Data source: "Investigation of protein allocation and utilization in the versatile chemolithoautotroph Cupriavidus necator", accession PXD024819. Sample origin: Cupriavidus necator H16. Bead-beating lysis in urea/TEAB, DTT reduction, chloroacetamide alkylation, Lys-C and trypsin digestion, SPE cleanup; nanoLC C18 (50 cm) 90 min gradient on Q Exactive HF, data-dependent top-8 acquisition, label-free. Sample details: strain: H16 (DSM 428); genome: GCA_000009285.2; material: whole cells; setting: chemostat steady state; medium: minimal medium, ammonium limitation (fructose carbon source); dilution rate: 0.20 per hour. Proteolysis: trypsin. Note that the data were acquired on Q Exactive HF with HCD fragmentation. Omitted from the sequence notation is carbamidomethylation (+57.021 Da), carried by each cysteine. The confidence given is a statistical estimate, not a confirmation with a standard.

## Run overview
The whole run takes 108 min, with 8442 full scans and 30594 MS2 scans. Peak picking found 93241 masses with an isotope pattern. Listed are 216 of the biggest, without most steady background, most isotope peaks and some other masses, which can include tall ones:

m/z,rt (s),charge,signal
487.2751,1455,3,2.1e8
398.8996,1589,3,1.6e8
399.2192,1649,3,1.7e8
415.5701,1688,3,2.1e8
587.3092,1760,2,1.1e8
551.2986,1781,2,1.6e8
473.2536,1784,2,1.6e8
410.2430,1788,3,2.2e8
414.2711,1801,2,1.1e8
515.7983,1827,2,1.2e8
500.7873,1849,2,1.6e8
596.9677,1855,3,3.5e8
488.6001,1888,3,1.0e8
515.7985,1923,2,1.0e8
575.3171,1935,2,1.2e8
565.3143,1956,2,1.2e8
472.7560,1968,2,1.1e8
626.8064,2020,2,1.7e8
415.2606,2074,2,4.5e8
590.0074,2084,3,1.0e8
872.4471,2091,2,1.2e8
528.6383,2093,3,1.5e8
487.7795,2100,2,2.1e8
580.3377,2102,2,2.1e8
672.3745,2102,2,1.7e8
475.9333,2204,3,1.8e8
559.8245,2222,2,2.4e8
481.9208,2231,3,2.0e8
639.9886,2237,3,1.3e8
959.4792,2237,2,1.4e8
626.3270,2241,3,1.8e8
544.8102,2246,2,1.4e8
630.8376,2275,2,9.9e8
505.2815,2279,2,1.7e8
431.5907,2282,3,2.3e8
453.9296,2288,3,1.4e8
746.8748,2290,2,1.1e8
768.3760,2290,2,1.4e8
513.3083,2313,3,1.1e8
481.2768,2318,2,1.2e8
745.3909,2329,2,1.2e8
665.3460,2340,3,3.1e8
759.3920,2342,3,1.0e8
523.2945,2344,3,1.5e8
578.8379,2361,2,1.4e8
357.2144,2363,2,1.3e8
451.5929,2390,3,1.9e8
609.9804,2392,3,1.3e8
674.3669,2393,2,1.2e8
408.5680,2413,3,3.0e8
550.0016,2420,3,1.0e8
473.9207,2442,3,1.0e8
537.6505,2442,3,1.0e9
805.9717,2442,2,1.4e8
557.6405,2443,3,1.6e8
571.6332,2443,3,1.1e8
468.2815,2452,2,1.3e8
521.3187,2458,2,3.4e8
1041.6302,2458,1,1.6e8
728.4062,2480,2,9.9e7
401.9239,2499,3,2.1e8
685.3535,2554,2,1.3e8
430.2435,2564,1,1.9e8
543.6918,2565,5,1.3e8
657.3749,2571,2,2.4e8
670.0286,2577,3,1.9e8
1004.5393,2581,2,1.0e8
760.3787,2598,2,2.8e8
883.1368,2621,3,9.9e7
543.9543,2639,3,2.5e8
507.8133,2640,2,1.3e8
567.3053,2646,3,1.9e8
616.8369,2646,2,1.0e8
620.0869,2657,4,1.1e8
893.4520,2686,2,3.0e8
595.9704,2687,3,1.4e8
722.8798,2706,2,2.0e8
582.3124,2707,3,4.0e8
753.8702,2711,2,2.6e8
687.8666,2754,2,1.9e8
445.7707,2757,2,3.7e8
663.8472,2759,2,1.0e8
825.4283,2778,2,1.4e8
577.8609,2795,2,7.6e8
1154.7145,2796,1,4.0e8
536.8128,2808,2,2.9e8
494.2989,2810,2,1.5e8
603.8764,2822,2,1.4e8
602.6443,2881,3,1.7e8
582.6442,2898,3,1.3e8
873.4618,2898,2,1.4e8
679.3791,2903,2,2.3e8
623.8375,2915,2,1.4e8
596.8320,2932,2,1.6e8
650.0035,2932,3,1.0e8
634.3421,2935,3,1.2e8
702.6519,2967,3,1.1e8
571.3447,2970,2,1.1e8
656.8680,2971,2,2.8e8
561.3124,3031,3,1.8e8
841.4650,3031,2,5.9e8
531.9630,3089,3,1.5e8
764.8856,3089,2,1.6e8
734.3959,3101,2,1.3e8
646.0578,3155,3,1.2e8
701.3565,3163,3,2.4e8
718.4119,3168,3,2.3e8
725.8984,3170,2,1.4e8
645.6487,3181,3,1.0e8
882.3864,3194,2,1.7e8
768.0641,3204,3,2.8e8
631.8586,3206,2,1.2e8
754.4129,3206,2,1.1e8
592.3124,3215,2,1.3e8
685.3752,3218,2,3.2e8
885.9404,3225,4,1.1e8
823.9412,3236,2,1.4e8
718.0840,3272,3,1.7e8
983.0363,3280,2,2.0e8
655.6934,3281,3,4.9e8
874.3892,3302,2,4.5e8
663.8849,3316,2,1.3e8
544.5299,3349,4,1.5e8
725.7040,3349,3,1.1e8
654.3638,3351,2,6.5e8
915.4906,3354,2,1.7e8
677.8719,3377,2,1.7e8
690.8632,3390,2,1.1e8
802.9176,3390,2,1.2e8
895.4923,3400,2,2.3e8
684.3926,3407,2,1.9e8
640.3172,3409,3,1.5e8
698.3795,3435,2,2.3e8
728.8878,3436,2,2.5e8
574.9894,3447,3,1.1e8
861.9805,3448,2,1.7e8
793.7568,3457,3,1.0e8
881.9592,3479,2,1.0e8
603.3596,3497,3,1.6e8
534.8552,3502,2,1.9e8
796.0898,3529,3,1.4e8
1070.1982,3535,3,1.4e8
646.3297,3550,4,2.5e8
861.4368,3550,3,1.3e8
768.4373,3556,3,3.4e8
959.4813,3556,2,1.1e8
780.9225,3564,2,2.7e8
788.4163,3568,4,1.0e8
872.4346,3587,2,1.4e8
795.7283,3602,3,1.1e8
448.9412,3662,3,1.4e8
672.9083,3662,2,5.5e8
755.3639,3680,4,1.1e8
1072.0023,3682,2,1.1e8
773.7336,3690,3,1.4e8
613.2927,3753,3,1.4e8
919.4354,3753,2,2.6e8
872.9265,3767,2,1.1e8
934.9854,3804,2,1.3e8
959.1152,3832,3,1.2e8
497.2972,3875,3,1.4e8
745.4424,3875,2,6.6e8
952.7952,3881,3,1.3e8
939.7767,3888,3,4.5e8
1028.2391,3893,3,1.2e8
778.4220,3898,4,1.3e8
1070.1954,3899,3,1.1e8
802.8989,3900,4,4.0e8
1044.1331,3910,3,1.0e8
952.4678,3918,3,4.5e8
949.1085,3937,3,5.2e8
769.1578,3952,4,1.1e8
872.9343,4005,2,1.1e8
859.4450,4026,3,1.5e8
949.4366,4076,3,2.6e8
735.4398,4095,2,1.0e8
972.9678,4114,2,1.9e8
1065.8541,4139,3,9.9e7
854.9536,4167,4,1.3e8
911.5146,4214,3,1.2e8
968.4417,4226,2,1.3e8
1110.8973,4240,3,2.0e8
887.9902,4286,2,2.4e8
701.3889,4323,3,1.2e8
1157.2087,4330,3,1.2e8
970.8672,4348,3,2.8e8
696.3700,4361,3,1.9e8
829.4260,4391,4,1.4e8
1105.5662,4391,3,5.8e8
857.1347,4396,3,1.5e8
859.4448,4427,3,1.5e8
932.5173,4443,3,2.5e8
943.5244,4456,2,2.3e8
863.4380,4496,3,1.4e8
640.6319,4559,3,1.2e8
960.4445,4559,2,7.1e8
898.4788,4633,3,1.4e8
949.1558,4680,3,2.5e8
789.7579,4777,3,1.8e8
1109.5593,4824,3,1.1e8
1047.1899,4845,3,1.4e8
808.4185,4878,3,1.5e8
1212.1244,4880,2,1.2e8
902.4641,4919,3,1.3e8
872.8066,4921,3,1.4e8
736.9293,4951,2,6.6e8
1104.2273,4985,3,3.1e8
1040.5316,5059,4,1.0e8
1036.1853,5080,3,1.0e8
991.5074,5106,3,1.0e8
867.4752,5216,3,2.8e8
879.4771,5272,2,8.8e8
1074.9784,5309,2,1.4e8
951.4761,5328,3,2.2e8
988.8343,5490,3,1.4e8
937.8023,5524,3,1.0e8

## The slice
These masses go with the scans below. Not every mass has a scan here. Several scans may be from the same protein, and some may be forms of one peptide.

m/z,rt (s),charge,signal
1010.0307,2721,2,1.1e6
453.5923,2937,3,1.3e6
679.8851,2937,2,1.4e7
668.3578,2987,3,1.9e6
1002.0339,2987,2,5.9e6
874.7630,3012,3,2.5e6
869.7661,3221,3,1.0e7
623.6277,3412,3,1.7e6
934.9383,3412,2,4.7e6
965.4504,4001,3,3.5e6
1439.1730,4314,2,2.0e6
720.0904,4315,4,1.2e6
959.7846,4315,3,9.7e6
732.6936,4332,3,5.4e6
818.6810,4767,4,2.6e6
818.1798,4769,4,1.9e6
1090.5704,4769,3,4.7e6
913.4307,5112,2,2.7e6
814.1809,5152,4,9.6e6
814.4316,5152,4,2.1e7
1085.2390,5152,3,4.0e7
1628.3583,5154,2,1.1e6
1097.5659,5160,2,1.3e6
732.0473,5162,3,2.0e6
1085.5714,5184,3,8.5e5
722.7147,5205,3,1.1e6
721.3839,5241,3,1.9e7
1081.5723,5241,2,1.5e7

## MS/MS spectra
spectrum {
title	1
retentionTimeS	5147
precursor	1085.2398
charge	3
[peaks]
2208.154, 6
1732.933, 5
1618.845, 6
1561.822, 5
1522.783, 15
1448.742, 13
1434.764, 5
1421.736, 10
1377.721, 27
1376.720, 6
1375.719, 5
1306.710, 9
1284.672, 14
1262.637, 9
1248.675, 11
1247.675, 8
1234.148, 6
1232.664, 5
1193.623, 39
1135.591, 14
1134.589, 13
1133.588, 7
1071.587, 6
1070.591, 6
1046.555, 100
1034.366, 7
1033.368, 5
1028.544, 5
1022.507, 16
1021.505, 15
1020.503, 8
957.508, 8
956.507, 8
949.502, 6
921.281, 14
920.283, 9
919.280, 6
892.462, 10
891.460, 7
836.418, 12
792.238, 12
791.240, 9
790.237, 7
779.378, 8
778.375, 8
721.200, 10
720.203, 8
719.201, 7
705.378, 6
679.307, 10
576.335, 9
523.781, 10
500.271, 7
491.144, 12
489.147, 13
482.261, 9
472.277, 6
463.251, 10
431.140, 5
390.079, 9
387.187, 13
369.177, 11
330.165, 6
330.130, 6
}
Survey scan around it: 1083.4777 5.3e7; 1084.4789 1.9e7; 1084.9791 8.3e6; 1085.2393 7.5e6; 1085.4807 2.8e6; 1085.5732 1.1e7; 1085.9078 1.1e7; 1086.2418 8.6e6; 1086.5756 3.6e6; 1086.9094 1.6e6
Peptide call: GLDTISVTGNILRDYLTDLFPIMELGTSAK (confidence 99%)
Explained peaks: 1046.555 -> y10 | 1193.623 -> y11 | 1377.721 -> y25 2+ | 1522.783 -> y14 | 1284.672 -> y23 2+ | 387.187 -> b4 | 836.418 -> y8 | 369.177 -> b4-H2O | 1421.736 -> y13 | 463.251 -> y5 | 523.781 -> y10 2+ | 576.335 -> y6 | 1306.710 -> y12 | 482.261 -> b5-H2O | 891.460 -> y16-NH3 2+ | 500.271 -> b5 | 705.378 -> y7 | 1234.148 -> y22 2+ | 1618.845 -> b15 | 949.502 -> y9 | 330.165 -> internal LDT | 472.277 -> a5 | 2208.154 -> b20 | 1028.544 -> y10-H2O

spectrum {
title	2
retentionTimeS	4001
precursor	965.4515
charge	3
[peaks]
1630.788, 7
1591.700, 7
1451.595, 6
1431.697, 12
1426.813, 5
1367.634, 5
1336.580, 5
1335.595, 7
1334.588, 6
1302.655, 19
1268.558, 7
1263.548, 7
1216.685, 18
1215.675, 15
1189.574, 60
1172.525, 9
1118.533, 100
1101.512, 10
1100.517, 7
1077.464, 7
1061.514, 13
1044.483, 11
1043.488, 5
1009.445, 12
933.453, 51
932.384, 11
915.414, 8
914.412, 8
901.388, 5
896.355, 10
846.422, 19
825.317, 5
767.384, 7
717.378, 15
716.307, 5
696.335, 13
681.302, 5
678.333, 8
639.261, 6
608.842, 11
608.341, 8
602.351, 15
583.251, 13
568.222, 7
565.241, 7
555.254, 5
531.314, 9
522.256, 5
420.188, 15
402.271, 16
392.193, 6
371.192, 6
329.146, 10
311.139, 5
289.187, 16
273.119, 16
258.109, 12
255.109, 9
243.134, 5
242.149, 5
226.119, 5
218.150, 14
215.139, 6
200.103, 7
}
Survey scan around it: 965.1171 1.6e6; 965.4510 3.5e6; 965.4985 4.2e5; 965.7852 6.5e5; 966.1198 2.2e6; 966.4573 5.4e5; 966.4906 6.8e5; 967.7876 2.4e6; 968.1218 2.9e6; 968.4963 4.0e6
Peptide call: GSQFYLAM[Oxidation]YWAQELAGQSEDAELAAK isolated at M+1 (confidence 99%)
Explained peaks: 1118.533 -> y11 | 1189.574 -> y12 | 933.453 -> y9 | 846.422 -> y8 | 1302.655 -> y13 | 402.271 -> y4 | 273.119 -> b3 | 289.187 -> y3 | 420.188 -> b4 | 602.351 -> y6 | 717.378 -> y7 | 218.150 -> y2 | 583.251 -> b5 | 696.335 -> b6 | 1061.514 -> y10 | 258.109 -> internal QE | 1431.697 -> y14 | 1044.483 -> y10-NH3 | 329.146 -> internal AQE | 1101.512 -> y11-NH3 | 255.109 -> b3-H2O | 531.314 -> y5 | 915.414 -> b8 iso1 | 914.412 -> b8 | 1077.464 -> b9 | 1263.548 -> b10 | 1591.700 -> b13 | 1335.595 -> b11 iso1 | 565.241 -> b5-H2O | 1100.517 -> y11-H2O | 200.103 -> internal AQ | 568.222 -> internal AM[Oxidation]YW | 1630.788 -> y16 | 371.192 -> internal QEL | 1334.588 -> b11 | 215.139 -> internal EL-CO | 392.193 -> a4 | 311.139 -> internal FY | 243.134 -> internal EL | 555.254 -> a5 | 242.149 -> internal LAG | 522.256 -> y10-H2O 2+

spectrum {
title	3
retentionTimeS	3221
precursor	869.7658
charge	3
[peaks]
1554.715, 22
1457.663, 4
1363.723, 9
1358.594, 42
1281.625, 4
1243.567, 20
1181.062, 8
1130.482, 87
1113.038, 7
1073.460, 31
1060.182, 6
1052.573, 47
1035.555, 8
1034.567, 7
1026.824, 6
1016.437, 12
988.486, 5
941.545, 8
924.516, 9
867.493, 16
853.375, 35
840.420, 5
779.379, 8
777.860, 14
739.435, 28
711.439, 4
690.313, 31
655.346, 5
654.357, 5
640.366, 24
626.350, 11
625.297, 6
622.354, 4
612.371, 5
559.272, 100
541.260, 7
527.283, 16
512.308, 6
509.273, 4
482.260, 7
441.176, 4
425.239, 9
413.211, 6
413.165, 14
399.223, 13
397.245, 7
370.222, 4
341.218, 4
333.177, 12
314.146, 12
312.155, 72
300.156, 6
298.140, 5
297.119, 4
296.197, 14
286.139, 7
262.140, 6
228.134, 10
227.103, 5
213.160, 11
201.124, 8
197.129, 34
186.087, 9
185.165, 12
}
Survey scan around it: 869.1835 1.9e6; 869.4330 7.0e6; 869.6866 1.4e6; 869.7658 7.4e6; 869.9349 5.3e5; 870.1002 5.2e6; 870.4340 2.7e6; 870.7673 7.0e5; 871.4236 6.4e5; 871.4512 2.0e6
Peptide call: IVGELGAVQGQPVDIGGYYMPEADK isolated at M+1 (confidence 99%)
Explained peaks: 559.272 -> y5 | 1130.482 -> y10 | 312.155 -> internal PVD | 1052.573 -> b11 | 1358.594 -> y12 | 853.375 -> y7 | 197.129 -> internal PV | 690.313 -> y6 | 1073.460 -> y9 | 739.435 -> b8 | 640.366 -> b7 | 1554.715 -> y14 | 1243.567 -> y11 | 867.493 -> b9 | 777.860 -> y14 2+ | 413.165 -> internal PEAD | 399.223 -> b4 | 185.165 -> a2 | 333.177 -> y3 | 1016.437 -> y8 | 314.146 -> internal QGQ | 213.160 -> b2 | 228.134 -> internal VQ | 186.087 -> internal QG | 425.239 -> internal PVDI | 1363.723 -> b14 | 924.516 -> b10 | 1035.555 -> b11-NH3 | 482.260 -> internal PVDIG | 286.139 -> internal VGE | 541.260 -> y5-H2O | 1034.567 -> b11-H2O | 300.156 -> internal GEL | 512.308 -> b5 | 413.211 -> internal VQGQ | 262.140 -> y2 | 298.140 -> internal PEA | 612.371 -> a7 | 227.103 -> internal PE | 341.218 -> internal LGAV | 1457.663 -> y13 | 441.176 -> internal GGYY | 622.354 -> b7-H2O | 711.439 -> a8

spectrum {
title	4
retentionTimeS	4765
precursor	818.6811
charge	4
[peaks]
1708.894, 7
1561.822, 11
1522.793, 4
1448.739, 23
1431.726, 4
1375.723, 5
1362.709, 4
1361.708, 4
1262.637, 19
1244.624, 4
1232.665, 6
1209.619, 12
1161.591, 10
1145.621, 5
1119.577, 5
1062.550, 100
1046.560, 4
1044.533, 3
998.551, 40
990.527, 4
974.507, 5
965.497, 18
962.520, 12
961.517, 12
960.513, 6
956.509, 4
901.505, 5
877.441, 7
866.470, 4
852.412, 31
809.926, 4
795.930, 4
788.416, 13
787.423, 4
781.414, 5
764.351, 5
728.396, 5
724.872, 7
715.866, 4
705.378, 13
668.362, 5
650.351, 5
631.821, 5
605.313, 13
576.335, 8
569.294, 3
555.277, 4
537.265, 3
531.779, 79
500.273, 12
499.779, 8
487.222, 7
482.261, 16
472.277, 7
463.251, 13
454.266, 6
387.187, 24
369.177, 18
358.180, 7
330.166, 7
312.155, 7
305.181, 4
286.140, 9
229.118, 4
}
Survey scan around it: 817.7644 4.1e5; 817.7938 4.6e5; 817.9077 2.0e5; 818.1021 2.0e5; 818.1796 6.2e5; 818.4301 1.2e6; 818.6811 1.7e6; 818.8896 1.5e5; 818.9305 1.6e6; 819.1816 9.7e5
Peptide call: GLDTISVTGNILRDYLTDLFPIM[Oxidation]ELGTSAK isolated at M+2 (confidence 99%)
Explained peaks: 1062.550 -> y10 | 531.779 -> y10 2+ | 998.551 -> y10-CH4SO | 852.412 -> y8 | 387.187 -> b4 | 965.497 -> y9 | 369.177 -> b4-H2O | 482.261 -> b5-H2O | 605.313 -> y11 2+ | 788.416 -> y8-CH4SO | 463.251 -> y5 | 705.378 -> y7 | 1209.619 -> y11 | 500.273 -> b5 | 286.140 -> b3 | 499.779 -> y10-CH4SO 2+ | 576.335 -> y6 | 330.166 -> internal LDT | 358.180 -> internal PIM[Oxidation] | 312.155 -> internal LDT-H2O | 472.277 -> a5 | 487.222 -> internal PIM[Oxidation]E | 1145.621 -> y11-CH4SO | 728.396 -> b14 2+ | 668.362 -> b7-H2O | 901.505 -> y9-CH4SO | 974.507 -> b18 2+ | 787.423 -> b8 | 305.181 -> y3 | 809.926 -> b15 2+ | 229.118 -> internal LD | 866.470 -> b16 2+ | 1044.533 -> y10-H2O | 569.294 -> b6-H2O

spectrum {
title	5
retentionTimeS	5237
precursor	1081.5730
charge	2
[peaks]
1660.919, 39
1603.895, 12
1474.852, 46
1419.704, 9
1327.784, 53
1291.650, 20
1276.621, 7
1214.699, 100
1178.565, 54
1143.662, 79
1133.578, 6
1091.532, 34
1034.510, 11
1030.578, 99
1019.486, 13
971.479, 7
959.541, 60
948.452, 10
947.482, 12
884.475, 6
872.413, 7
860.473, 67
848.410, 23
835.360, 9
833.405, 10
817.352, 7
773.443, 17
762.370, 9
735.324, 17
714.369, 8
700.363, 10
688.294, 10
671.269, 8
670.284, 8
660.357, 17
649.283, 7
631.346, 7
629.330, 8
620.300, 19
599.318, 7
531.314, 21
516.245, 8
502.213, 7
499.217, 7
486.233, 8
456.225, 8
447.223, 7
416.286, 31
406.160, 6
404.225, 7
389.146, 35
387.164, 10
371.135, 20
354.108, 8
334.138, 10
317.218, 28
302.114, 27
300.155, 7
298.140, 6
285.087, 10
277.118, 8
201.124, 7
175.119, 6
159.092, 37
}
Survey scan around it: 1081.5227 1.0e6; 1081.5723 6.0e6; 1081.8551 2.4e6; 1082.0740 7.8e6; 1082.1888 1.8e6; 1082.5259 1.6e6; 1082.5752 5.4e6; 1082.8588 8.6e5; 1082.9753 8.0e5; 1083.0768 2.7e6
Peptide call: WDSLGEFLALAVSLEDVGIK (confidence 99%)
Explained peaks: 1214.699 -> y12 | 1030.578 -> y10 | 1143.662 -> y11 | 860.473 -> y8 | 959.541 -> y9 | 1327.784 -> y13 | 1474.852 -> y14 | 1660.919 -> y16 | 159.092 -> Imm-W | 389.146 -> b3 | 416.286 -> y4 | 317.218 -> y3 | 302.114 -> b2 | 531.314 -> y5 | 371.135 -> b3-H2O | 773.443 -> y7 | 660.357 -> y6 | 1019.486 -> b9 | 1603.895 -> y15 | 334.138 -> internal GEF | 948.452 -> b8 | 688.294 -> b6 | 835.360 -> b7 | 277.118 -> internal EF | 670.284 -> b6-H2O | 201.124 -> internal SL | 447.223 -> internal LGEF | 300.155 -> internal LGE | 817.352 -> b7-H2O

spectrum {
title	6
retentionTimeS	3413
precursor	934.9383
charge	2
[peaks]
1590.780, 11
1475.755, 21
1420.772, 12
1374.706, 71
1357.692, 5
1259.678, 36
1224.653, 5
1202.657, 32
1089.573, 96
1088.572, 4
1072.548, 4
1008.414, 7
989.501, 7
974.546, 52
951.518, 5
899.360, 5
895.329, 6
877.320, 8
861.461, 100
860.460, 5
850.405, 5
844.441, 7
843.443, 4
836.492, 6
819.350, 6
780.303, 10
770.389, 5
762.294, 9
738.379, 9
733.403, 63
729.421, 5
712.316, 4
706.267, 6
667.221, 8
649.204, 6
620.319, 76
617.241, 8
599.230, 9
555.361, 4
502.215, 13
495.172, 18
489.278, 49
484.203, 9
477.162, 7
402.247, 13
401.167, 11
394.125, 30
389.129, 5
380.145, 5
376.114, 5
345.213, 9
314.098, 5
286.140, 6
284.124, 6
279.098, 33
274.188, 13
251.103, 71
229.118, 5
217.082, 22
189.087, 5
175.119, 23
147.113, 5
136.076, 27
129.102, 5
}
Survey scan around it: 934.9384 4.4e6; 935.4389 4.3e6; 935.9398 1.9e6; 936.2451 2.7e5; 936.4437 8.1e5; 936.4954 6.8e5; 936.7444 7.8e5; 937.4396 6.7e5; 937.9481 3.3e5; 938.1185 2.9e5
Peptide call: DYDTN[Deamidated]GLDIQIMSQVR (confidence 99%)
Explained peaks: 861.461 -> y7 | 1089.573 -> y9 | 620.319 -> y5 | 1374.706 -> y12 | 251.103 -> a2 | 733.403 -> y6 | 974.546 -> y8 | 489.278 -> y4 | 1259.678 -> y11 | 279.098 -> b2 | 1202.657 -> y10 | 394.125 -> b3 | 136.076 -> Imm-Y | 175.119 -> y1 | 217.082 -> internal DT | 1475.755 -> y13 | 495.172 -> b4 | 274.188 -> y2 | 402.247 -> y3 | 401.167 -> internal N[Deamidated]GLD | 1590.780 -> y14 | 780.303 -> b7 | 738.379 -> y13 2+ | 762.294 -> b7-H2O | 667.221 -> b6 | 877.320 -> b8-H2O | 477.162 -> b4-H2O | 844.441 -> y7-NH3 | 1008.414 -> b9 | 649.204 -> b6-H2O | 895.329 -> b8 | 286.140 -> internal N[Deamidated]GL | 189.087 -> internal DT-CO | 376.114 -> b3-H2O | 380.145 -> internal YDT | 229.118 -> internal LD | 389.129 -> internal DTN[Deamidated]G | 1072.548 -> y9-NH3 | 843.443 -> y7-H2O

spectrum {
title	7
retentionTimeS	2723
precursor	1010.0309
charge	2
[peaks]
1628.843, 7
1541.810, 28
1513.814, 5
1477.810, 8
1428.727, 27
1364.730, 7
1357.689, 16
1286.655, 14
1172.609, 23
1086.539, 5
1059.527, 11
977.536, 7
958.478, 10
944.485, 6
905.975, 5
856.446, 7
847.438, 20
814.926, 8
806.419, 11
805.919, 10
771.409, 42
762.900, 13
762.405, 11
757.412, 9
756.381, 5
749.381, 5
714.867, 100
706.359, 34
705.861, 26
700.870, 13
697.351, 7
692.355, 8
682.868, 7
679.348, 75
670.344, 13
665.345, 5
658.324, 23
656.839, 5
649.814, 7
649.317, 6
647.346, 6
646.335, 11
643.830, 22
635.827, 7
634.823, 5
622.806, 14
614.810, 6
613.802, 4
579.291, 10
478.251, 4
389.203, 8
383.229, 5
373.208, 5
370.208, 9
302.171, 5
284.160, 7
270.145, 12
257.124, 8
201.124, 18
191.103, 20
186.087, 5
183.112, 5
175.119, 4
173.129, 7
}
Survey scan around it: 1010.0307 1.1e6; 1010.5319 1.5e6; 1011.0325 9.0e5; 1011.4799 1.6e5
Peptide call: LSAAM[Oxidation]RPSQTLNAALSTVTA (confidence 99%)
Explained peaks: 714.867 -> b14 2+ | 679.348 -> b13 2+ | 771.409 -> b15 2+ | 706.359 -> b14-NH3 2+ | 1541.810 -> b15 | 1428.727 -> b14 | 705.861 -> b14-H2O 2+ | 1172.609 -> b11 | 643.830 -> b12 2+ | 191.103 -> y2 | 201.124 -> b2 | 1357.689 -> b13 | 1286.655 -> b12 | 762.900 -> b15-NH3 2+ | 670.344 -> b13-H2O 2+ | 646.335 -> b6 | 806.419 -> b16-NH3 2+ | 1059.527 -> b10 | 762.405 -> b15-H2O 2+ | 958.478 -> b9 | 805.919 -> b16-H2O 2+ | 370.208 -> internal LNAA | 257.124 -> internal NAA | 389.203 -> internal STVT | 1477.810 -> b15-CH4SO | 814.926 -> b16 2+ | 1364.730 -> b14-CH4SO | 856.446 -> b17-H2O 2+ | 1628.843 -> b16 | 173.129 -> a2 | 284.160 -> internal LST-H2O | 944.485 -> y19-H2O 2+ | 302.171 -> internal LST | 373.208 -> y4-H2O | 1513.814 -> a15 | 634.823 -> b12-H2O 2+ | 186.087 -> internal NA | 905.975 -> b18-H2O 2+ | 183.112 -> b2-H2O | 478.251 -> y5

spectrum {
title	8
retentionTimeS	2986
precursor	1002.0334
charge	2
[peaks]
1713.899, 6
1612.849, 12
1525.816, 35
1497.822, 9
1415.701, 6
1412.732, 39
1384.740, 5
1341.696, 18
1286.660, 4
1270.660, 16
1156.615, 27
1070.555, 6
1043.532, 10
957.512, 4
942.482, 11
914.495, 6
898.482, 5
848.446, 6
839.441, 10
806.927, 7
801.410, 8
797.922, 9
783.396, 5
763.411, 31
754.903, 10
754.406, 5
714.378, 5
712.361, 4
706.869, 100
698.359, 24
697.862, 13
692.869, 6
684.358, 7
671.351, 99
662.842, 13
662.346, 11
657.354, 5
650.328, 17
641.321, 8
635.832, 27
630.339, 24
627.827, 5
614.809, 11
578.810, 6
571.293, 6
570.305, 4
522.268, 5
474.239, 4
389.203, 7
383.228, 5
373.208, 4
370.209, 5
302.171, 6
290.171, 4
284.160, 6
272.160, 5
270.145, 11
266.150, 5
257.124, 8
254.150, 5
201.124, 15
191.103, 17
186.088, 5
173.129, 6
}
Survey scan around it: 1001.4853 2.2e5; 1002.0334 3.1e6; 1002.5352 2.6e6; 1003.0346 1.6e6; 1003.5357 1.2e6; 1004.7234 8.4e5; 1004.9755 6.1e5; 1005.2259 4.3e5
Compared with scan 7, this peptide measures about 15.99 Da lighter. Recurring here: scan 7's b2 and y2. Shifted by that mass: scan 7's b6 to 630.339, b9 to 942.482, b10 to 1043.532, b11 to 1156.615, b12 to 1270.660.
Peptide call: LSAAMRPSQTLNAALSTVTA (confidence 99%)
Explained peaks: 706.869 -> b14 2+ | 671.351 -> b13 2+ | 1412.732 -> b14 | 1525.816 -> b15 | 763.411 -> b15 2+ | 635.832 -> b12 2+ | 1156.615 -> b11 | 630.339 -> b6 | 698.359 -> b14-NH3 2+ | 1341.696 -> b13 | 191.103 -> y2 | 1270.660 -> b12 | 201.124 -> b2 | 697.862 -> b14-H2O 2+ | 662.842 -> b13-NH3 2+ | 1612.849 -> b16 | 662.346 -> b13-H2O 2+ | 942.482 -> b9 | 1043.532 -> b10 | 754.903 -> b15-NH3 2+ | 1497.822 -> a15 | 797.922 -> b16-H2O 2+ | 641.321 -> internal PSQTLN | 257.124 -> internal NAA | 389.203 -> internal STVT | 806.927 -> b16 2+ | 1713.899 -> b17 | 284.160 -> internal LST-H2O | 173.129 -> a2 | 578.810 -> b11 2+ | 848.446 -> b17-H2O 2+ | 302.171 -> internal LST | 1384.740 -> a14 | 272.160 -> b3 | 186.088 -> internal NA | 254.150 -> b3-H2O | 370.209 -> internal LNAA | 522.268 -> b10 2+ | 754.406 -> b15-H2O 2+ | 373.208 -> y4-H2O | 474.239 -> b5 | 957.512 -> b19 2+ | 290.171 -> y3

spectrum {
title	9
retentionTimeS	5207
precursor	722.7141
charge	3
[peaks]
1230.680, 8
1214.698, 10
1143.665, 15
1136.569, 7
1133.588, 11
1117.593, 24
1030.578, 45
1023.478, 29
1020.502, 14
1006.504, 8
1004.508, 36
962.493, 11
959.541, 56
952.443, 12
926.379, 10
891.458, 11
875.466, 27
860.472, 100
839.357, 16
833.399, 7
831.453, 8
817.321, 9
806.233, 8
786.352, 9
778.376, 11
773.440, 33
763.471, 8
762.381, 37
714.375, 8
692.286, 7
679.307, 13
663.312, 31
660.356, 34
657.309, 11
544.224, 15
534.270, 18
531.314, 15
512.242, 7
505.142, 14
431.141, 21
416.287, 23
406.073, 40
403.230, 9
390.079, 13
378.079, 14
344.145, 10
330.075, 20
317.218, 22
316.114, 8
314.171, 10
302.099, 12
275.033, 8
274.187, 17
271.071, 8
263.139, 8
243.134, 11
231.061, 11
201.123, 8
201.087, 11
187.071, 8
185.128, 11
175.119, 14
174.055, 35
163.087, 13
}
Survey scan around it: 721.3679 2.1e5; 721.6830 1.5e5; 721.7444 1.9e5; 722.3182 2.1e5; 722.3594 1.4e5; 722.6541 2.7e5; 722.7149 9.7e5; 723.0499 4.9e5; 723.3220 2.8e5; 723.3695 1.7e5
Compared with scan 5, this peptide measures about 3.99 Da heavier. Recurring here: scan 5's y5, y6, y7, y8, y9, y10, y11 and y12. Shifted by that mass: that scan's b6 to 692.286, b7 to 839.357, b8 to 952.443, b9 to 1023.478.
Peptide call: W[Trp->Kynurenin]DSLGEFLALAVSLEDVGIK (confidence 90%)
Explained peaks: 860.472 -> y8 | 959.541 -> y9 | 1030.578 -> y10 | 660.356 -> y6 | 773.440 -> y7 | 1023.478 -> b9 | 416.287 -> y4 | 317.218 -> y3 | 839.357 -> b7 | 1143.665 -> y11 | 531.314 -> y5 | 163.087 -> a1 | 952.443 -> b8 | 1214.698 -> y12 | 344.145 -> internal EDV | 1136.569 -> b10 | 692.286 -> b6

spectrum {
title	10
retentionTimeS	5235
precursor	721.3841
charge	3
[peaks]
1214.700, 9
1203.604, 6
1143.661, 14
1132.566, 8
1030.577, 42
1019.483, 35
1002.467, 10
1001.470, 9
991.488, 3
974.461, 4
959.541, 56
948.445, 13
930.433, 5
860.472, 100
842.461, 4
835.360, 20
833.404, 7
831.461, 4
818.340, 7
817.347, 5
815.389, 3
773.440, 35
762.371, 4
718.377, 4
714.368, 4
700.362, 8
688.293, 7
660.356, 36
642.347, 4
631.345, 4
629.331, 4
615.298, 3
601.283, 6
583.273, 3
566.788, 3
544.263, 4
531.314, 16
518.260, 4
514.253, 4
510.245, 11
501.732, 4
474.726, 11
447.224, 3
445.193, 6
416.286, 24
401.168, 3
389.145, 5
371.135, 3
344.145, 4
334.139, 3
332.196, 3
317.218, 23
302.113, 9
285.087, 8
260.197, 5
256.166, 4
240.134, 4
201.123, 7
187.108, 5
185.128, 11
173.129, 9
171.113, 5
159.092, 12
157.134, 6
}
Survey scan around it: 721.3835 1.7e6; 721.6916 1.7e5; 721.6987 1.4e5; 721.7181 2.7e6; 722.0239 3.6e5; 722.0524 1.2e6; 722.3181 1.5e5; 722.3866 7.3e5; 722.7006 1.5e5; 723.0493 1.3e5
Same neutral mass as scan 5, in a different charge state and at about the same time. Shared peaks include scan 5's y5, y6, y7, y8, y9, y10, y11 and y12.
Peptide call: WDSLGEFLALAVSLEDVGIK (confidence 99%)
Explained peaks: 860.472 -> y8 | 959.541 -> y9 | 1030.577 -> y10 | 660.356 -> y6 | 773.440 -> y7 | 1019.483 -> b9 | 416.286 -> y4 | 317.218 -> y3 | 835.360 -> b7 | 531.314 -> y5 | 1143.661 -> y11 | 948.445 -> b8 | 159.092 -> Imm-W | 185.128 -> internal LA | 1002.467 -> b9-H2O iso1 | 1214.700 -> y12 | 302.113 -> b2 | 173.129 -> internal SL-CO | 1001.470 -> b9-H2O | 1132.566 -> b10 | 201.123 -> internal SL | 688.293 -> b6 | 157.134 -> internal LA-CO | 445.193 -> internal SLED | 1203.604 -> b11 | 817.347 -> b7-H2O | 389.145 -> b3 | 187.108 -> internal VS | 171.113 -> internal LG | 930.433 -> b8-H2O | 260.197 -> y2 | 344.145 -> internal EDV | 256.166 -> internal ALA | 842.461 -> y8-H2O | 642.347 -> y6-H2O | 991.488 -> a9 | 334.139 -> internal GEF | 332.196 -> internal FLA | 401.168 -> internal EDVG | 447.224 -> internal LGEF | 371.135 -> b3-H2O

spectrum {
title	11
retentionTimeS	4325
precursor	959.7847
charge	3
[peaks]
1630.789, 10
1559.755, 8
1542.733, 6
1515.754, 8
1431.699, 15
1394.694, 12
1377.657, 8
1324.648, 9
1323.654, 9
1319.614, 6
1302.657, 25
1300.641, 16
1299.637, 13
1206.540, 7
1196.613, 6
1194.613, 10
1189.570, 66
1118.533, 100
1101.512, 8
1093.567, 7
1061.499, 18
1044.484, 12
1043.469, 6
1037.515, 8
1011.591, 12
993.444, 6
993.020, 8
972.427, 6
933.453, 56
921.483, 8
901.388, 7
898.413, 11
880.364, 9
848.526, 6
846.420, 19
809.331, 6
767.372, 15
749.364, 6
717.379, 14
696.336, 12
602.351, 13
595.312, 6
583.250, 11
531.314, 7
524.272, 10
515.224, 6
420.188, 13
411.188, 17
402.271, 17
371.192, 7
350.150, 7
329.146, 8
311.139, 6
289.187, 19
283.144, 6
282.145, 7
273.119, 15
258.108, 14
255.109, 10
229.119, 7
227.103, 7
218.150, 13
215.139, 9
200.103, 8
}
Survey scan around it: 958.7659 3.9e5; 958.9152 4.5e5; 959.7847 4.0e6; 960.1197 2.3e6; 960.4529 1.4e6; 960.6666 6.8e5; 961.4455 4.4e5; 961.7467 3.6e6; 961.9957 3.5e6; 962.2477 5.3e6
Peptide call: GSQFYLAMYWAQELAGQSEDAELAAK (confidence 99%)
Explained peaks: 1118.533 -> y11 | 1189.570 -> y12 | 933.453 -> y9 | 1302.657 -> y13 | 846.420 -> y8 | 289.187 -> y3 | 402.271 -> y4 | 767.372 -> b7 | 1431.699 -> y14 | 273.119 -> b3 | 717.379 -> y7 | 258.108 -> internal QE | 420.188 -> b4 | 218.150 -> y2 | 602.351 -> y6 | 1044.484 -> y10-NH3 | 696.336 -> b6 | 898.413 -> b8 | 583.250 -> b5 | 255.109 -> b3-H2O | 1630.789 -> y16 | 1101.512 -> y11-NH3 | 200.103 -> internal AQ | 1559.755 -> y15 | 329.146 -> internal AQE | 371.192 -> internal QEL | 531.314 -> y5 | 350.150 -> internal YW | 1043.469 -> b9-H2O | 1542.733 -> y15-NH3 | 283.144 -> internal FY-CO | 515.224 -> internal WAQE | 311.139 -> internal FY | 749.364 -> b7-H2O

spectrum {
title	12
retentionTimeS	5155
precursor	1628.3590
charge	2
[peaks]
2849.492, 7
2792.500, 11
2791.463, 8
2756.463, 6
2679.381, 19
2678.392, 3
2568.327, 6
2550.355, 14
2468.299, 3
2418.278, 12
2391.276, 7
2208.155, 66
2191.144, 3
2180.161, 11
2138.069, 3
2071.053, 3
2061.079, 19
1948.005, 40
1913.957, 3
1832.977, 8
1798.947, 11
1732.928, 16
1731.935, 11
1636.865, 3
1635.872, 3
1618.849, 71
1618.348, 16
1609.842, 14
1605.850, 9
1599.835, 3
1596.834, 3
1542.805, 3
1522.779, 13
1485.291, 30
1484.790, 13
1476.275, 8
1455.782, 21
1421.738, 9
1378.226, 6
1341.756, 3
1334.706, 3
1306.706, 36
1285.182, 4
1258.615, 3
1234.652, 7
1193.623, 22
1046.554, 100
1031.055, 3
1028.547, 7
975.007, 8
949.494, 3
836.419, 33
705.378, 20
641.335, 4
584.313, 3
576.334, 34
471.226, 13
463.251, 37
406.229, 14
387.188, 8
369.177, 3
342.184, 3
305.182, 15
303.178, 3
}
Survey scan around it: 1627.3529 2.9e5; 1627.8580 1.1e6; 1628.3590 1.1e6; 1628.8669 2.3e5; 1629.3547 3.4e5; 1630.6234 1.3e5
Peptide call: GLDTISVTGNILRDYLTDLFPIMELGTSAK isolated at M+2 (confidence 99%)
Explained peaks: 1046.554 -> y10 | 1618.849 -> b15 | 2208.155 -> b20 | 1948.005 -> b18 | 463.251 -> y5 | 1306.706 -> y12 | 576.334 -> y6 | 836.419 -> y8 | 1485.291 -> y27 2+ iso1 | 1193.623 -> y11 | 1455.782 -> b14 | 705.378 -> y7 | 2679.381 -> b24 iso1 | 2061.079 -> b19 | 1618.348 -> p-H2O 2+ | 1732.928 -> b16 iso1 | 305.182 -> y3 | 406.229 -> y4 | 471.226 -> internal PIME | 1484.790 -> y27 2+ | 1522.779 -> y14 | 2418.278 -> b22 | 2180.161 -> a20 | 1731.935 -> b16 | 1421.738 -> y13 | 1832.977 -> b17 | 2791.463 -> b25 | 387.188 -> b4 | 1476.275 -> y27-NH3 2+ | 1028.547 -> y10-H2O | 2849.492 -> y26-H2O | 2568.327 -> y23 | 641.335 -> internal PIMELG | 584.313 -> internal PIMEL | 1636.865 -> y15 iso1 | 2678.392 -> b24 | 342.184 -> internal PIM | 369.177 -> b4-H2O | 949.494 -> y9 | 1031.055 -> b19 2+ | 1913.957 -> y17 | 2191.144 -> b20-NH3 | 1635.872 -> y15

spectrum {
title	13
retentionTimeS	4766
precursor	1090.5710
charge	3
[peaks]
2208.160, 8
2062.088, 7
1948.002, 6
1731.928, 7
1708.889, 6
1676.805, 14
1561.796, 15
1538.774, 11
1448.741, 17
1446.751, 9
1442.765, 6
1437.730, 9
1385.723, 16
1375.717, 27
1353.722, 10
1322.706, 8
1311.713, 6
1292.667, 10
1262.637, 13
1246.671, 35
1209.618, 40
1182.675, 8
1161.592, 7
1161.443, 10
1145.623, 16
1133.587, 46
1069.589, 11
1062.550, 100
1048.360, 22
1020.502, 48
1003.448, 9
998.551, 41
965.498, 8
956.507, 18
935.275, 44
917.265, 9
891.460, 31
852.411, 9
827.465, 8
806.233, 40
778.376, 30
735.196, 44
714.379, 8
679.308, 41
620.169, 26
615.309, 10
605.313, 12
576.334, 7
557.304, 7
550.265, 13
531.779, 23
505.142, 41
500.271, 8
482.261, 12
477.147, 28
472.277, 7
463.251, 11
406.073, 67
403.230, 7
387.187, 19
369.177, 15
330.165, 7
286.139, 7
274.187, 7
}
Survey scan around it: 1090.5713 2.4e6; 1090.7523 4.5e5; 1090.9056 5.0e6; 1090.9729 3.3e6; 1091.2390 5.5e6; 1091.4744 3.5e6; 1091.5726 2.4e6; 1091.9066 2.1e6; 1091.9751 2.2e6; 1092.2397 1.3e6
Relative to scan 1, the neutral mass is about 15.99 Da heavier. Recurring here: that scan's b4, b5, b20, y5 and y6. Moved by the same mass, divided by the ion's charge: scan 1's y8 to 852.411, y9 to 965.498, y10 to 1062.550, y10 2+ to 531.779, y11 to 1209.618.
Peptide call: GLDTISVTGNILRDYLTDLFPIM[Oxidation]ELGTSAK (confidence 90%)
Explained peaks: 1062.550 -> y10 | 998.551 -> y10-CH4SO | 1209.618 -> y11 | 531.779 -> y10 2+ | 387.187 -> b4 | 1385.723 -> y25 2+ | 1145.623 -> y11-CH4SO | 369.177 -> b4-H2O | 482.261 -> b5-H2O | 605.313 -> y11 2+ | 1538.774 -> y14 | 463.251 -> y5 | 1353.722 -> y25-CH4SO 2+ | 1292.667 -> y23 2+ | 852.411 -> y8 | 1437.730 -> y13 | 965.498 -> y9 | 1322.706 -> y12 | 500.271 -> b5 | 2208.160 -> b20 | 286.139 -> b3 | 576.334 -> y6 | 330.165 -> internal LDT | 1731.928 -> b16 | 472.277 -> a5 | 1948.002 -> b18

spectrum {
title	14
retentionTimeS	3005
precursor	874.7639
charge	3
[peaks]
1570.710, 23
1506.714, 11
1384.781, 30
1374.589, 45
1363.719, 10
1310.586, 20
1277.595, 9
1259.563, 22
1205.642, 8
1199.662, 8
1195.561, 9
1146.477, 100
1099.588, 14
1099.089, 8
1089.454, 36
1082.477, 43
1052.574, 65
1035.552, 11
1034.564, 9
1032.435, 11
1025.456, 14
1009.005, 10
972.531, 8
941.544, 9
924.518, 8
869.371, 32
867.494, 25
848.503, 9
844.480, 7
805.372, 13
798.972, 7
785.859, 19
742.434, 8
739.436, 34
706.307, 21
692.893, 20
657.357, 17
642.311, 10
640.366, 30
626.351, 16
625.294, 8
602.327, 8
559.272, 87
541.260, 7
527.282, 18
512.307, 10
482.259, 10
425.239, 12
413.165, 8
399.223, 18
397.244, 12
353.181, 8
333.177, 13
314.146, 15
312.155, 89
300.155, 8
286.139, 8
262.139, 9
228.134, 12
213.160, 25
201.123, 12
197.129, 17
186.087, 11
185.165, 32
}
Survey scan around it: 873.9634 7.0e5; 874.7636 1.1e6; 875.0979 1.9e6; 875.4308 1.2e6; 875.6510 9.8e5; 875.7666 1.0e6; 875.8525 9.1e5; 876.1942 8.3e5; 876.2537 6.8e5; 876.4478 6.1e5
Peptide call: IVGELGAVQGQPVDIGGYYM[Oxidation]PEADK (confidence 99%)
Explained peaks: 1146.477 -> y10 | 312.155 -> internal PVD | 559.272 -> y5 | 1052.574 -> b11 | 1374.589 -> y12 | 1082.477 -> y10-CH4SO | 1089.454 -> y9 | 739.436 -> b8 | 185.165 -> a2 | 869.371 -> y7 | 640.366 -> b7 | 213.160 -> b2 | 867.494 -> b9 | 1570.710 -> y14 | 1259.563 -> y11 | 706.307 -> y6 | 1310.586 -> y12-CH4SO | 785.859 -> y14 2+ | 399.223 -> b4 | 197.129 -> internal PV | 314.146 -> internal QGQ | 1025.456 -> y9-CH4SO | 805.372 -> y7-CH4SO | 333.177 -> y3 | 228.134 -> internal VQ | 425.239 -> internal PVDI | 1035.552 -> b11-NH3 | 1506.714 -> y14-CH4SO | 186.087 -> internal QG | 1032.435 -> y8 | 1363.719 -> b14 | 642.311 -> y6-CH4SO | 512.307 -> b5 | 482.259 -> internal PVDIG | 262.139 -> y2 | 1195.561 -> y11-CH4SO | 1034.564 -> b11-H2O | 300.155 -> internal GEL | 924.518 -> b10 | 413.165 -> internal PEAD | 286.139 -> internal VGE | 541.260 -> y5-H2O

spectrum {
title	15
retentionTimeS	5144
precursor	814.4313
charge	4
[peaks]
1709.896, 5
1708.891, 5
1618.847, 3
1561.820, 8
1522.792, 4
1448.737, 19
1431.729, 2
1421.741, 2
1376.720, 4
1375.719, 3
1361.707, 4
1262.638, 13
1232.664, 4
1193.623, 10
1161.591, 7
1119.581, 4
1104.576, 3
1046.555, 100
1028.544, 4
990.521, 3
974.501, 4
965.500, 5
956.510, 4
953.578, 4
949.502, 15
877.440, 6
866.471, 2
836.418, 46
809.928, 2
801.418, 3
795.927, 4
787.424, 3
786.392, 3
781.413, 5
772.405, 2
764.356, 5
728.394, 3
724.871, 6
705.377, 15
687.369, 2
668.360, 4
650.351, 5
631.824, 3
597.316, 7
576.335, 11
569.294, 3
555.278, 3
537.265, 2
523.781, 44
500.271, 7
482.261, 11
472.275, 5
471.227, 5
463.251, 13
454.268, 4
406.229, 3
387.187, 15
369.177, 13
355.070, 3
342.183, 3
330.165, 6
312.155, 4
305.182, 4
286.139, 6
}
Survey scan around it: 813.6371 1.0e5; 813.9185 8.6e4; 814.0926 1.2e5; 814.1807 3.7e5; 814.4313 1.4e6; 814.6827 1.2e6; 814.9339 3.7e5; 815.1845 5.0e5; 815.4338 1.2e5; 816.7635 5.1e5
Peptide call: GLDTISVTGNILRDYLTDLFPIMELGTSAK isolated at M+1 (confidence 99%)
Explained peaks: 1046.555 -> y10 | 836.418 -> y8 | 523.781 -> y10 2+ | 949.502 -> y9 | 387.187 -> b4 | 705.377 -> y7 | 463.251 -> y5 | 369.177 -> b4-H2O | 482.261 -> b5-H2O | 576.335 -> y6 | 1193.623 -> y11 | 500.271 -> b5 | 597.316 -> y11 2+ | 330.165 -> internal LDT | 286.139 -> b3 | 472.275 -> a5 | 471.227 -> internal PIME | 965.500 -> b18-H2O 2+ | 974.501 -> b18 2+ | 1028.544 -> y28 3+ | 312.155 -> internal LDT-H2O | 1522.792 -> y14 | 956.510 -> y26 3+ | 305.182 -> y3 | 668.360 -> b7-H2O | 787.424 -> b8 | 406.229 -> y4 | 728.394 -> b14 2+ | 342.183 -> internal PIM | 1618.847 -> b15 | 569.294 -> b6-H2O | 801.418 -> b15-NH3 2+ | 1104.576 -> b20 2+ | 687.369 -> y7-H2O | 1421.741 -> y13 | 809.928 -> b15 2+ | 866.471 -> b16 2+

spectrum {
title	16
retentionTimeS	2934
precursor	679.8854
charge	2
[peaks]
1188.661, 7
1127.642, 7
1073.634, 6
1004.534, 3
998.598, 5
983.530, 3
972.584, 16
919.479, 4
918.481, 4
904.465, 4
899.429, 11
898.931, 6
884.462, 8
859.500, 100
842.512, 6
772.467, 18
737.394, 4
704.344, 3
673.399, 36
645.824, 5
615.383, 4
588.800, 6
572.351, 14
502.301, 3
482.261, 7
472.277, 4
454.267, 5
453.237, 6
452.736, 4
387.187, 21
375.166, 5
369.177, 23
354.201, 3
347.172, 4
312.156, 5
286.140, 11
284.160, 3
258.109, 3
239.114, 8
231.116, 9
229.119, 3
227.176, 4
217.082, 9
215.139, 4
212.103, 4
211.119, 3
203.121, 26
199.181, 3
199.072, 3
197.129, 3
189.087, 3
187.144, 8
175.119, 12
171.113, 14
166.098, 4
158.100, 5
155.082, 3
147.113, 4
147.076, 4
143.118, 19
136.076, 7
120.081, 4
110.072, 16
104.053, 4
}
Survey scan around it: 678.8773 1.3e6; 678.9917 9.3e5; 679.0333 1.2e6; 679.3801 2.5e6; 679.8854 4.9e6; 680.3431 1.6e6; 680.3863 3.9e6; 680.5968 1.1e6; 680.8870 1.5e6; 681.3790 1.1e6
Peptide call: GLDTISVTGNILR (confidence 99%)
Explained peaks: 859.500 -> y8 | 673.399 -> y6 | 369.177 -> b4-H2O | 387.187 -> b4 | 143.118 -> a2 | 772.467 -> y7 | 972.584 -> y9 | 171.113 -> b2 | 572.351 -> y5 | 175.119 -> y1 | 286.140 -> b3 | 217.082 -> internal DT | 187.144 -> internal TI-CO | 482.261 -> b5-H2O | 1188.661 -> y11 | 1073.634 -> y10 | 215.139 -> internal TI | 227.176 -> internal IL | 189.087 -> internal DT-CO | 199.072 -> internal DT-H2O | 197.129 -> internal TI-H2O | 229.119 -> internal LD | 199.181 -> internal IL-CO
Probably mixed in: MVEGVNILANAVK/2 at m/z 679.38, with 147.113 -> y1 | 231.116 -> b2 | 502.301 -> y5 | 615.383 -> y6 | 842.512 -> y8 | 998.598 -> y10 | 1127.642 -> y11

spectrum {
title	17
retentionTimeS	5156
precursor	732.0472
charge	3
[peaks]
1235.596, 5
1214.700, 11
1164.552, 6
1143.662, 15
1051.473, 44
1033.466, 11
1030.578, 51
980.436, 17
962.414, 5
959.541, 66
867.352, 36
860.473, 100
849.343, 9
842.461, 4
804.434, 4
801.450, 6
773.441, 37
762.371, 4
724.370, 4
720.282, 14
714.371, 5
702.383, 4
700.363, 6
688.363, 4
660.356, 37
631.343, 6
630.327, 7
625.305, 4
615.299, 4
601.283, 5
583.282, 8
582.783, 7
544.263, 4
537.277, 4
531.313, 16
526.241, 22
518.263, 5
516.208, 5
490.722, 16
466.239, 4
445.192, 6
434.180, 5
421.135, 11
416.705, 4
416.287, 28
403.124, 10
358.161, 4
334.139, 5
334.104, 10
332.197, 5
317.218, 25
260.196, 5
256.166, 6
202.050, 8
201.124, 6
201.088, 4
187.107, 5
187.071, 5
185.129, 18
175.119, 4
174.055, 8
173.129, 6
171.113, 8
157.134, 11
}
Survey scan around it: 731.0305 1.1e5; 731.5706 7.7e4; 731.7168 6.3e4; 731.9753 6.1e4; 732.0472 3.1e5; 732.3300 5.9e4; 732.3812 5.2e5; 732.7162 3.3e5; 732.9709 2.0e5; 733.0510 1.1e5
Compared with scan 5, the neutral mass is about 31.99 Da heavier. Recurring here: that scan's y5, y6, y7, y8, y9, y10, y11 and y12. Moved by the same mass: that scan's b2 to 334.104, b3 to 421.135, b6 to 720.282, b7 to 867.352, b8 to 980.436.
Peptide call: W[Dioxidation]DSLGEFLALAVSLEDVGIK (confidence 90%)
Explained peaks: 860.473 -> y8 | 959.541 -> y9 | 1030.578 -> y10 | 1051.473 -> b9 | 773.441 -> y7 | 660.356 -> y6 | 867.352 -> b7 | 416.287 -> y4 | 317.218 -> y3 | 185.129 -> internal LA | 980.436 -> b8 | 531.313 -> y5 | 1143.662 -> y11 | 720.282 -> b6 | 421.135 -> b3 | 157.134 -> internal LA-CO | 1033.466 -> b9-H2O | 1214.700 -> y12 | 334.104 -> b2 | 403.124 -> b3-H2O | 849.343 -> b7-H2O | 171.113 -> internal LG | 173.129 -> internal SL-CO | 201.124 -> internal SL | 1164.552 -> b10 | 445.192 -> internal SLED | 256.166 -> internal ALA | 516.208 -> b4-H2O | 260.196 -> y2 | 334.139 -> internal GEF | 1235.596 -> b11 | 332.197 -> internal FLA | 187.071 -> internal GE | 187.107 -> internal VS | 842.461 -> y8-H2O | 358.161 -> internal LED

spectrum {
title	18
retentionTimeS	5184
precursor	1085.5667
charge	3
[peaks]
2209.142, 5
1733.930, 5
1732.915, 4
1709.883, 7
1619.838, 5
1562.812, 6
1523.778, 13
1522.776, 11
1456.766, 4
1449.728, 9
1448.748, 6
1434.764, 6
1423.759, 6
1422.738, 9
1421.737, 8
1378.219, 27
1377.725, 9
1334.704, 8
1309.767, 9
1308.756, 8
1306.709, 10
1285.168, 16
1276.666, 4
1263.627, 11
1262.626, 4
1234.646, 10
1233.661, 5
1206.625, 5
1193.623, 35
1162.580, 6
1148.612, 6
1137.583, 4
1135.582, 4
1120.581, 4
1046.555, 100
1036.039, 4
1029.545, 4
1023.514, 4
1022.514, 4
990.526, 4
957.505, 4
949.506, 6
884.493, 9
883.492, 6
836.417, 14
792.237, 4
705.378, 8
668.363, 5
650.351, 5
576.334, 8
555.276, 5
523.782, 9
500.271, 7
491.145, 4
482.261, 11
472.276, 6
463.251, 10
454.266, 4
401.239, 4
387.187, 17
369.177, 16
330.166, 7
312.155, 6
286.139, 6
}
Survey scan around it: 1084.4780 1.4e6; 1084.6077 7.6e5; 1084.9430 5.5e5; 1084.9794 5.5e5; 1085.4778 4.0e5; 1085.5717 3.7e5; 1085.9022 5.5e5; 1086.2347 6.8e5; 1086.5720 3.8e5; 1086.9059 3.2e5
Compared with scan 1, the neutral mass is about 0.98 Da heavier. The peaks in common include scan 1's y8, y9, y10, y10 2+, y11, y12, y13 and y14. Shifted by that mass, divided by the ion's charge: scan 1's b15 to 1619.838, b20 to 2209.142, y22 2+ to 1234.646, y23 2+ to 1285.168, y25 2+ to 1378.219.
Peptide call: GLDTISVTGN[Deamidated]ILRDYLTDLFPIMELGTSAK (confidence 95%)
Explained peaks: 1046.555 -> y10 | 1193.623 -> y11 | 1378.219 -> y25 2+ | 387.187 -> b4 | 1285.168 -> y23 2+ | 369.177 -> b4-H2O | 836.417 -> y8 | 1523.778 -> y14 iso1 | 482.261 -> b5-H2O | 1522.776 -> y14 | 1234.646 -> y22 2+ | 1306.709 -> y12 | 463.251 -> y5 | 1422.738 -> y13 iso1 | 523.782 -> y10 2+ | 1334.704 -> y24 2+ | 576.334 -> y6 | 1421.737 -> y13 | 705.378 -> y7 | 330.166 -> internal LDT | 500.271 -> b5 | 1434.764 -> y26 2+ | 949.506 -> y9 | 1148.612 -> y20 2+ | 286.139 -> b3 | 472.276 -> a5 | 312.155 -> internal LDT-H2O | 668.363 -> b7-H2O | 1619.838 -> b15 | 1733.930 -> b16 iso1 | 2209.142 -> b20 | 1732.915 -> b16 | 401.239 -> internal TISV | 1276.666 -> y23-NH3 2+ | 990.526 -> y27 3+ | 1456.766 -> b14

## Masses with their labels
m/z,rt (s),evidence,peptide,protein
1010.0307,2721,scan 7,LSAAM[Oxidation]RPSQTLNAALSTVTA,icd2
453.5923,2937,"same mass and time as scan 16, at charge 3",GLDTISVTGNILR,icd2
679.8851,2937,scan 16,GLDTISVTGNILR,icd2
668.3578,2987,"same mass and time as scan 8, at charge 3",LSAAMRPSQTLNAALSTVTA,icd2
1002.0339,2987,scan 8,LSAAMRPSQTLNAALSTVTA,icd2
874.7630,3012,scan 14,IVGELGAVQGQPVDIGGYYM[Oxidation]PEADK,icd2
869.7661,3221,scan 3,IVGELGAVQGQPVDIGGYYMPEADK isolated at M+1,icd2
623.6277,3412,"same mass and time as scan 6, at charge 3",DYDTN[Deamidated]GLDIQIMSQVR,icd2
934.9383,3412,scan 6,DYDTN[Deamidated]GLDIQIMSQVR,icd2
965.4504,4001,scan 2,GSQFYLAM[Oxidation]YWAQELAGQSEDAELAAK isolated at M+1,icd2
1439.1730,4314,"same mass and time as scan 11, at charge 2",GSQFYLAMYWAQELAGQSEDAELAAK,icd2
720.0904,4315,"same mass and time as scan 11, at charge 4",GSQFYLAMYWAQELAGQSEDAELAAK,icd2
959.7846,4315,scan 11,GSQFYLAMYWAQELAGQSEDAELAAK,icd2
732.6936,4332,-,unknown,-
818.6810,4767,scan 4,GLDTISVTGNILRDYLTDLFPIM[Oxidation]ELGTSAK isolated at M+2,icd2
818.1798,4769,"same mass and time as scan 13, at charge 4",GLDTISVTGNILRDYLTDLFPIM[Oxidation]ELGTSAK,icd2
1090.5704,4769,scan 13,GLDTISVTGNILRDYLTDLFPIM[Oxidation]ELGTSAK,icd2
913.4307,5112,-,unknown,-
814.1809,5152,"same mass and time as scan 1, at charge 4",GLDTISVTGNILRDYLTDLFPIMELGTSAK,icd2
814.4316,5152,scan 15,GLDTISVTGNILRDYLTDLFPIMELGTSAK isolated at M+1,icd2
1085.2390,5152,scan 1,GLDTISVTGNILRDYLTDLFPIMELGTSAK,icd2
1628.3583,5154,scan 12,GLDTISVTGNILRDYLTDLFPIMELGTSAK isolated at M+2,icd2
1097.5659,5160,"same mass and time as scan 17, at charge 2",W[Dioxidation]DSLGEFLALAVSLEDVGIK,icd2
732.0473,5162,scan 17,W[Dioxidation]DSLGEFLALAVSLEDVGIK,icd2
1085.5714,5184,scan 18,GLDTISVTGN[Deamidated]ILRDYLTDLFPIMELGTSAK,icd2
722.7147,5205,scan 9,W[Trp->Kynurenin]DSLGEFLALAVSLEDVGIK,icd2
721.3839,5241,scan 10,WDSLGEFLALAVSLEDVGIK,icd2
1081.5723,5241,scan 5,WDSLGEFLALAVSLEDVGIK,icd2

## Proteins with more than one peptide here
- Scans 1, 2, 3, 4, 5, 6, 7, 8, 9, 10, 11, 12, 13, 14, 15, 16, 17 and 18: 7 peptides of Isocitrate dehydrogenase [NADP] (icd2, Q0JZW1). These scans cover residues 511-526, 538-567, 604-623, 661-686 and 701-745 of its 745 residues.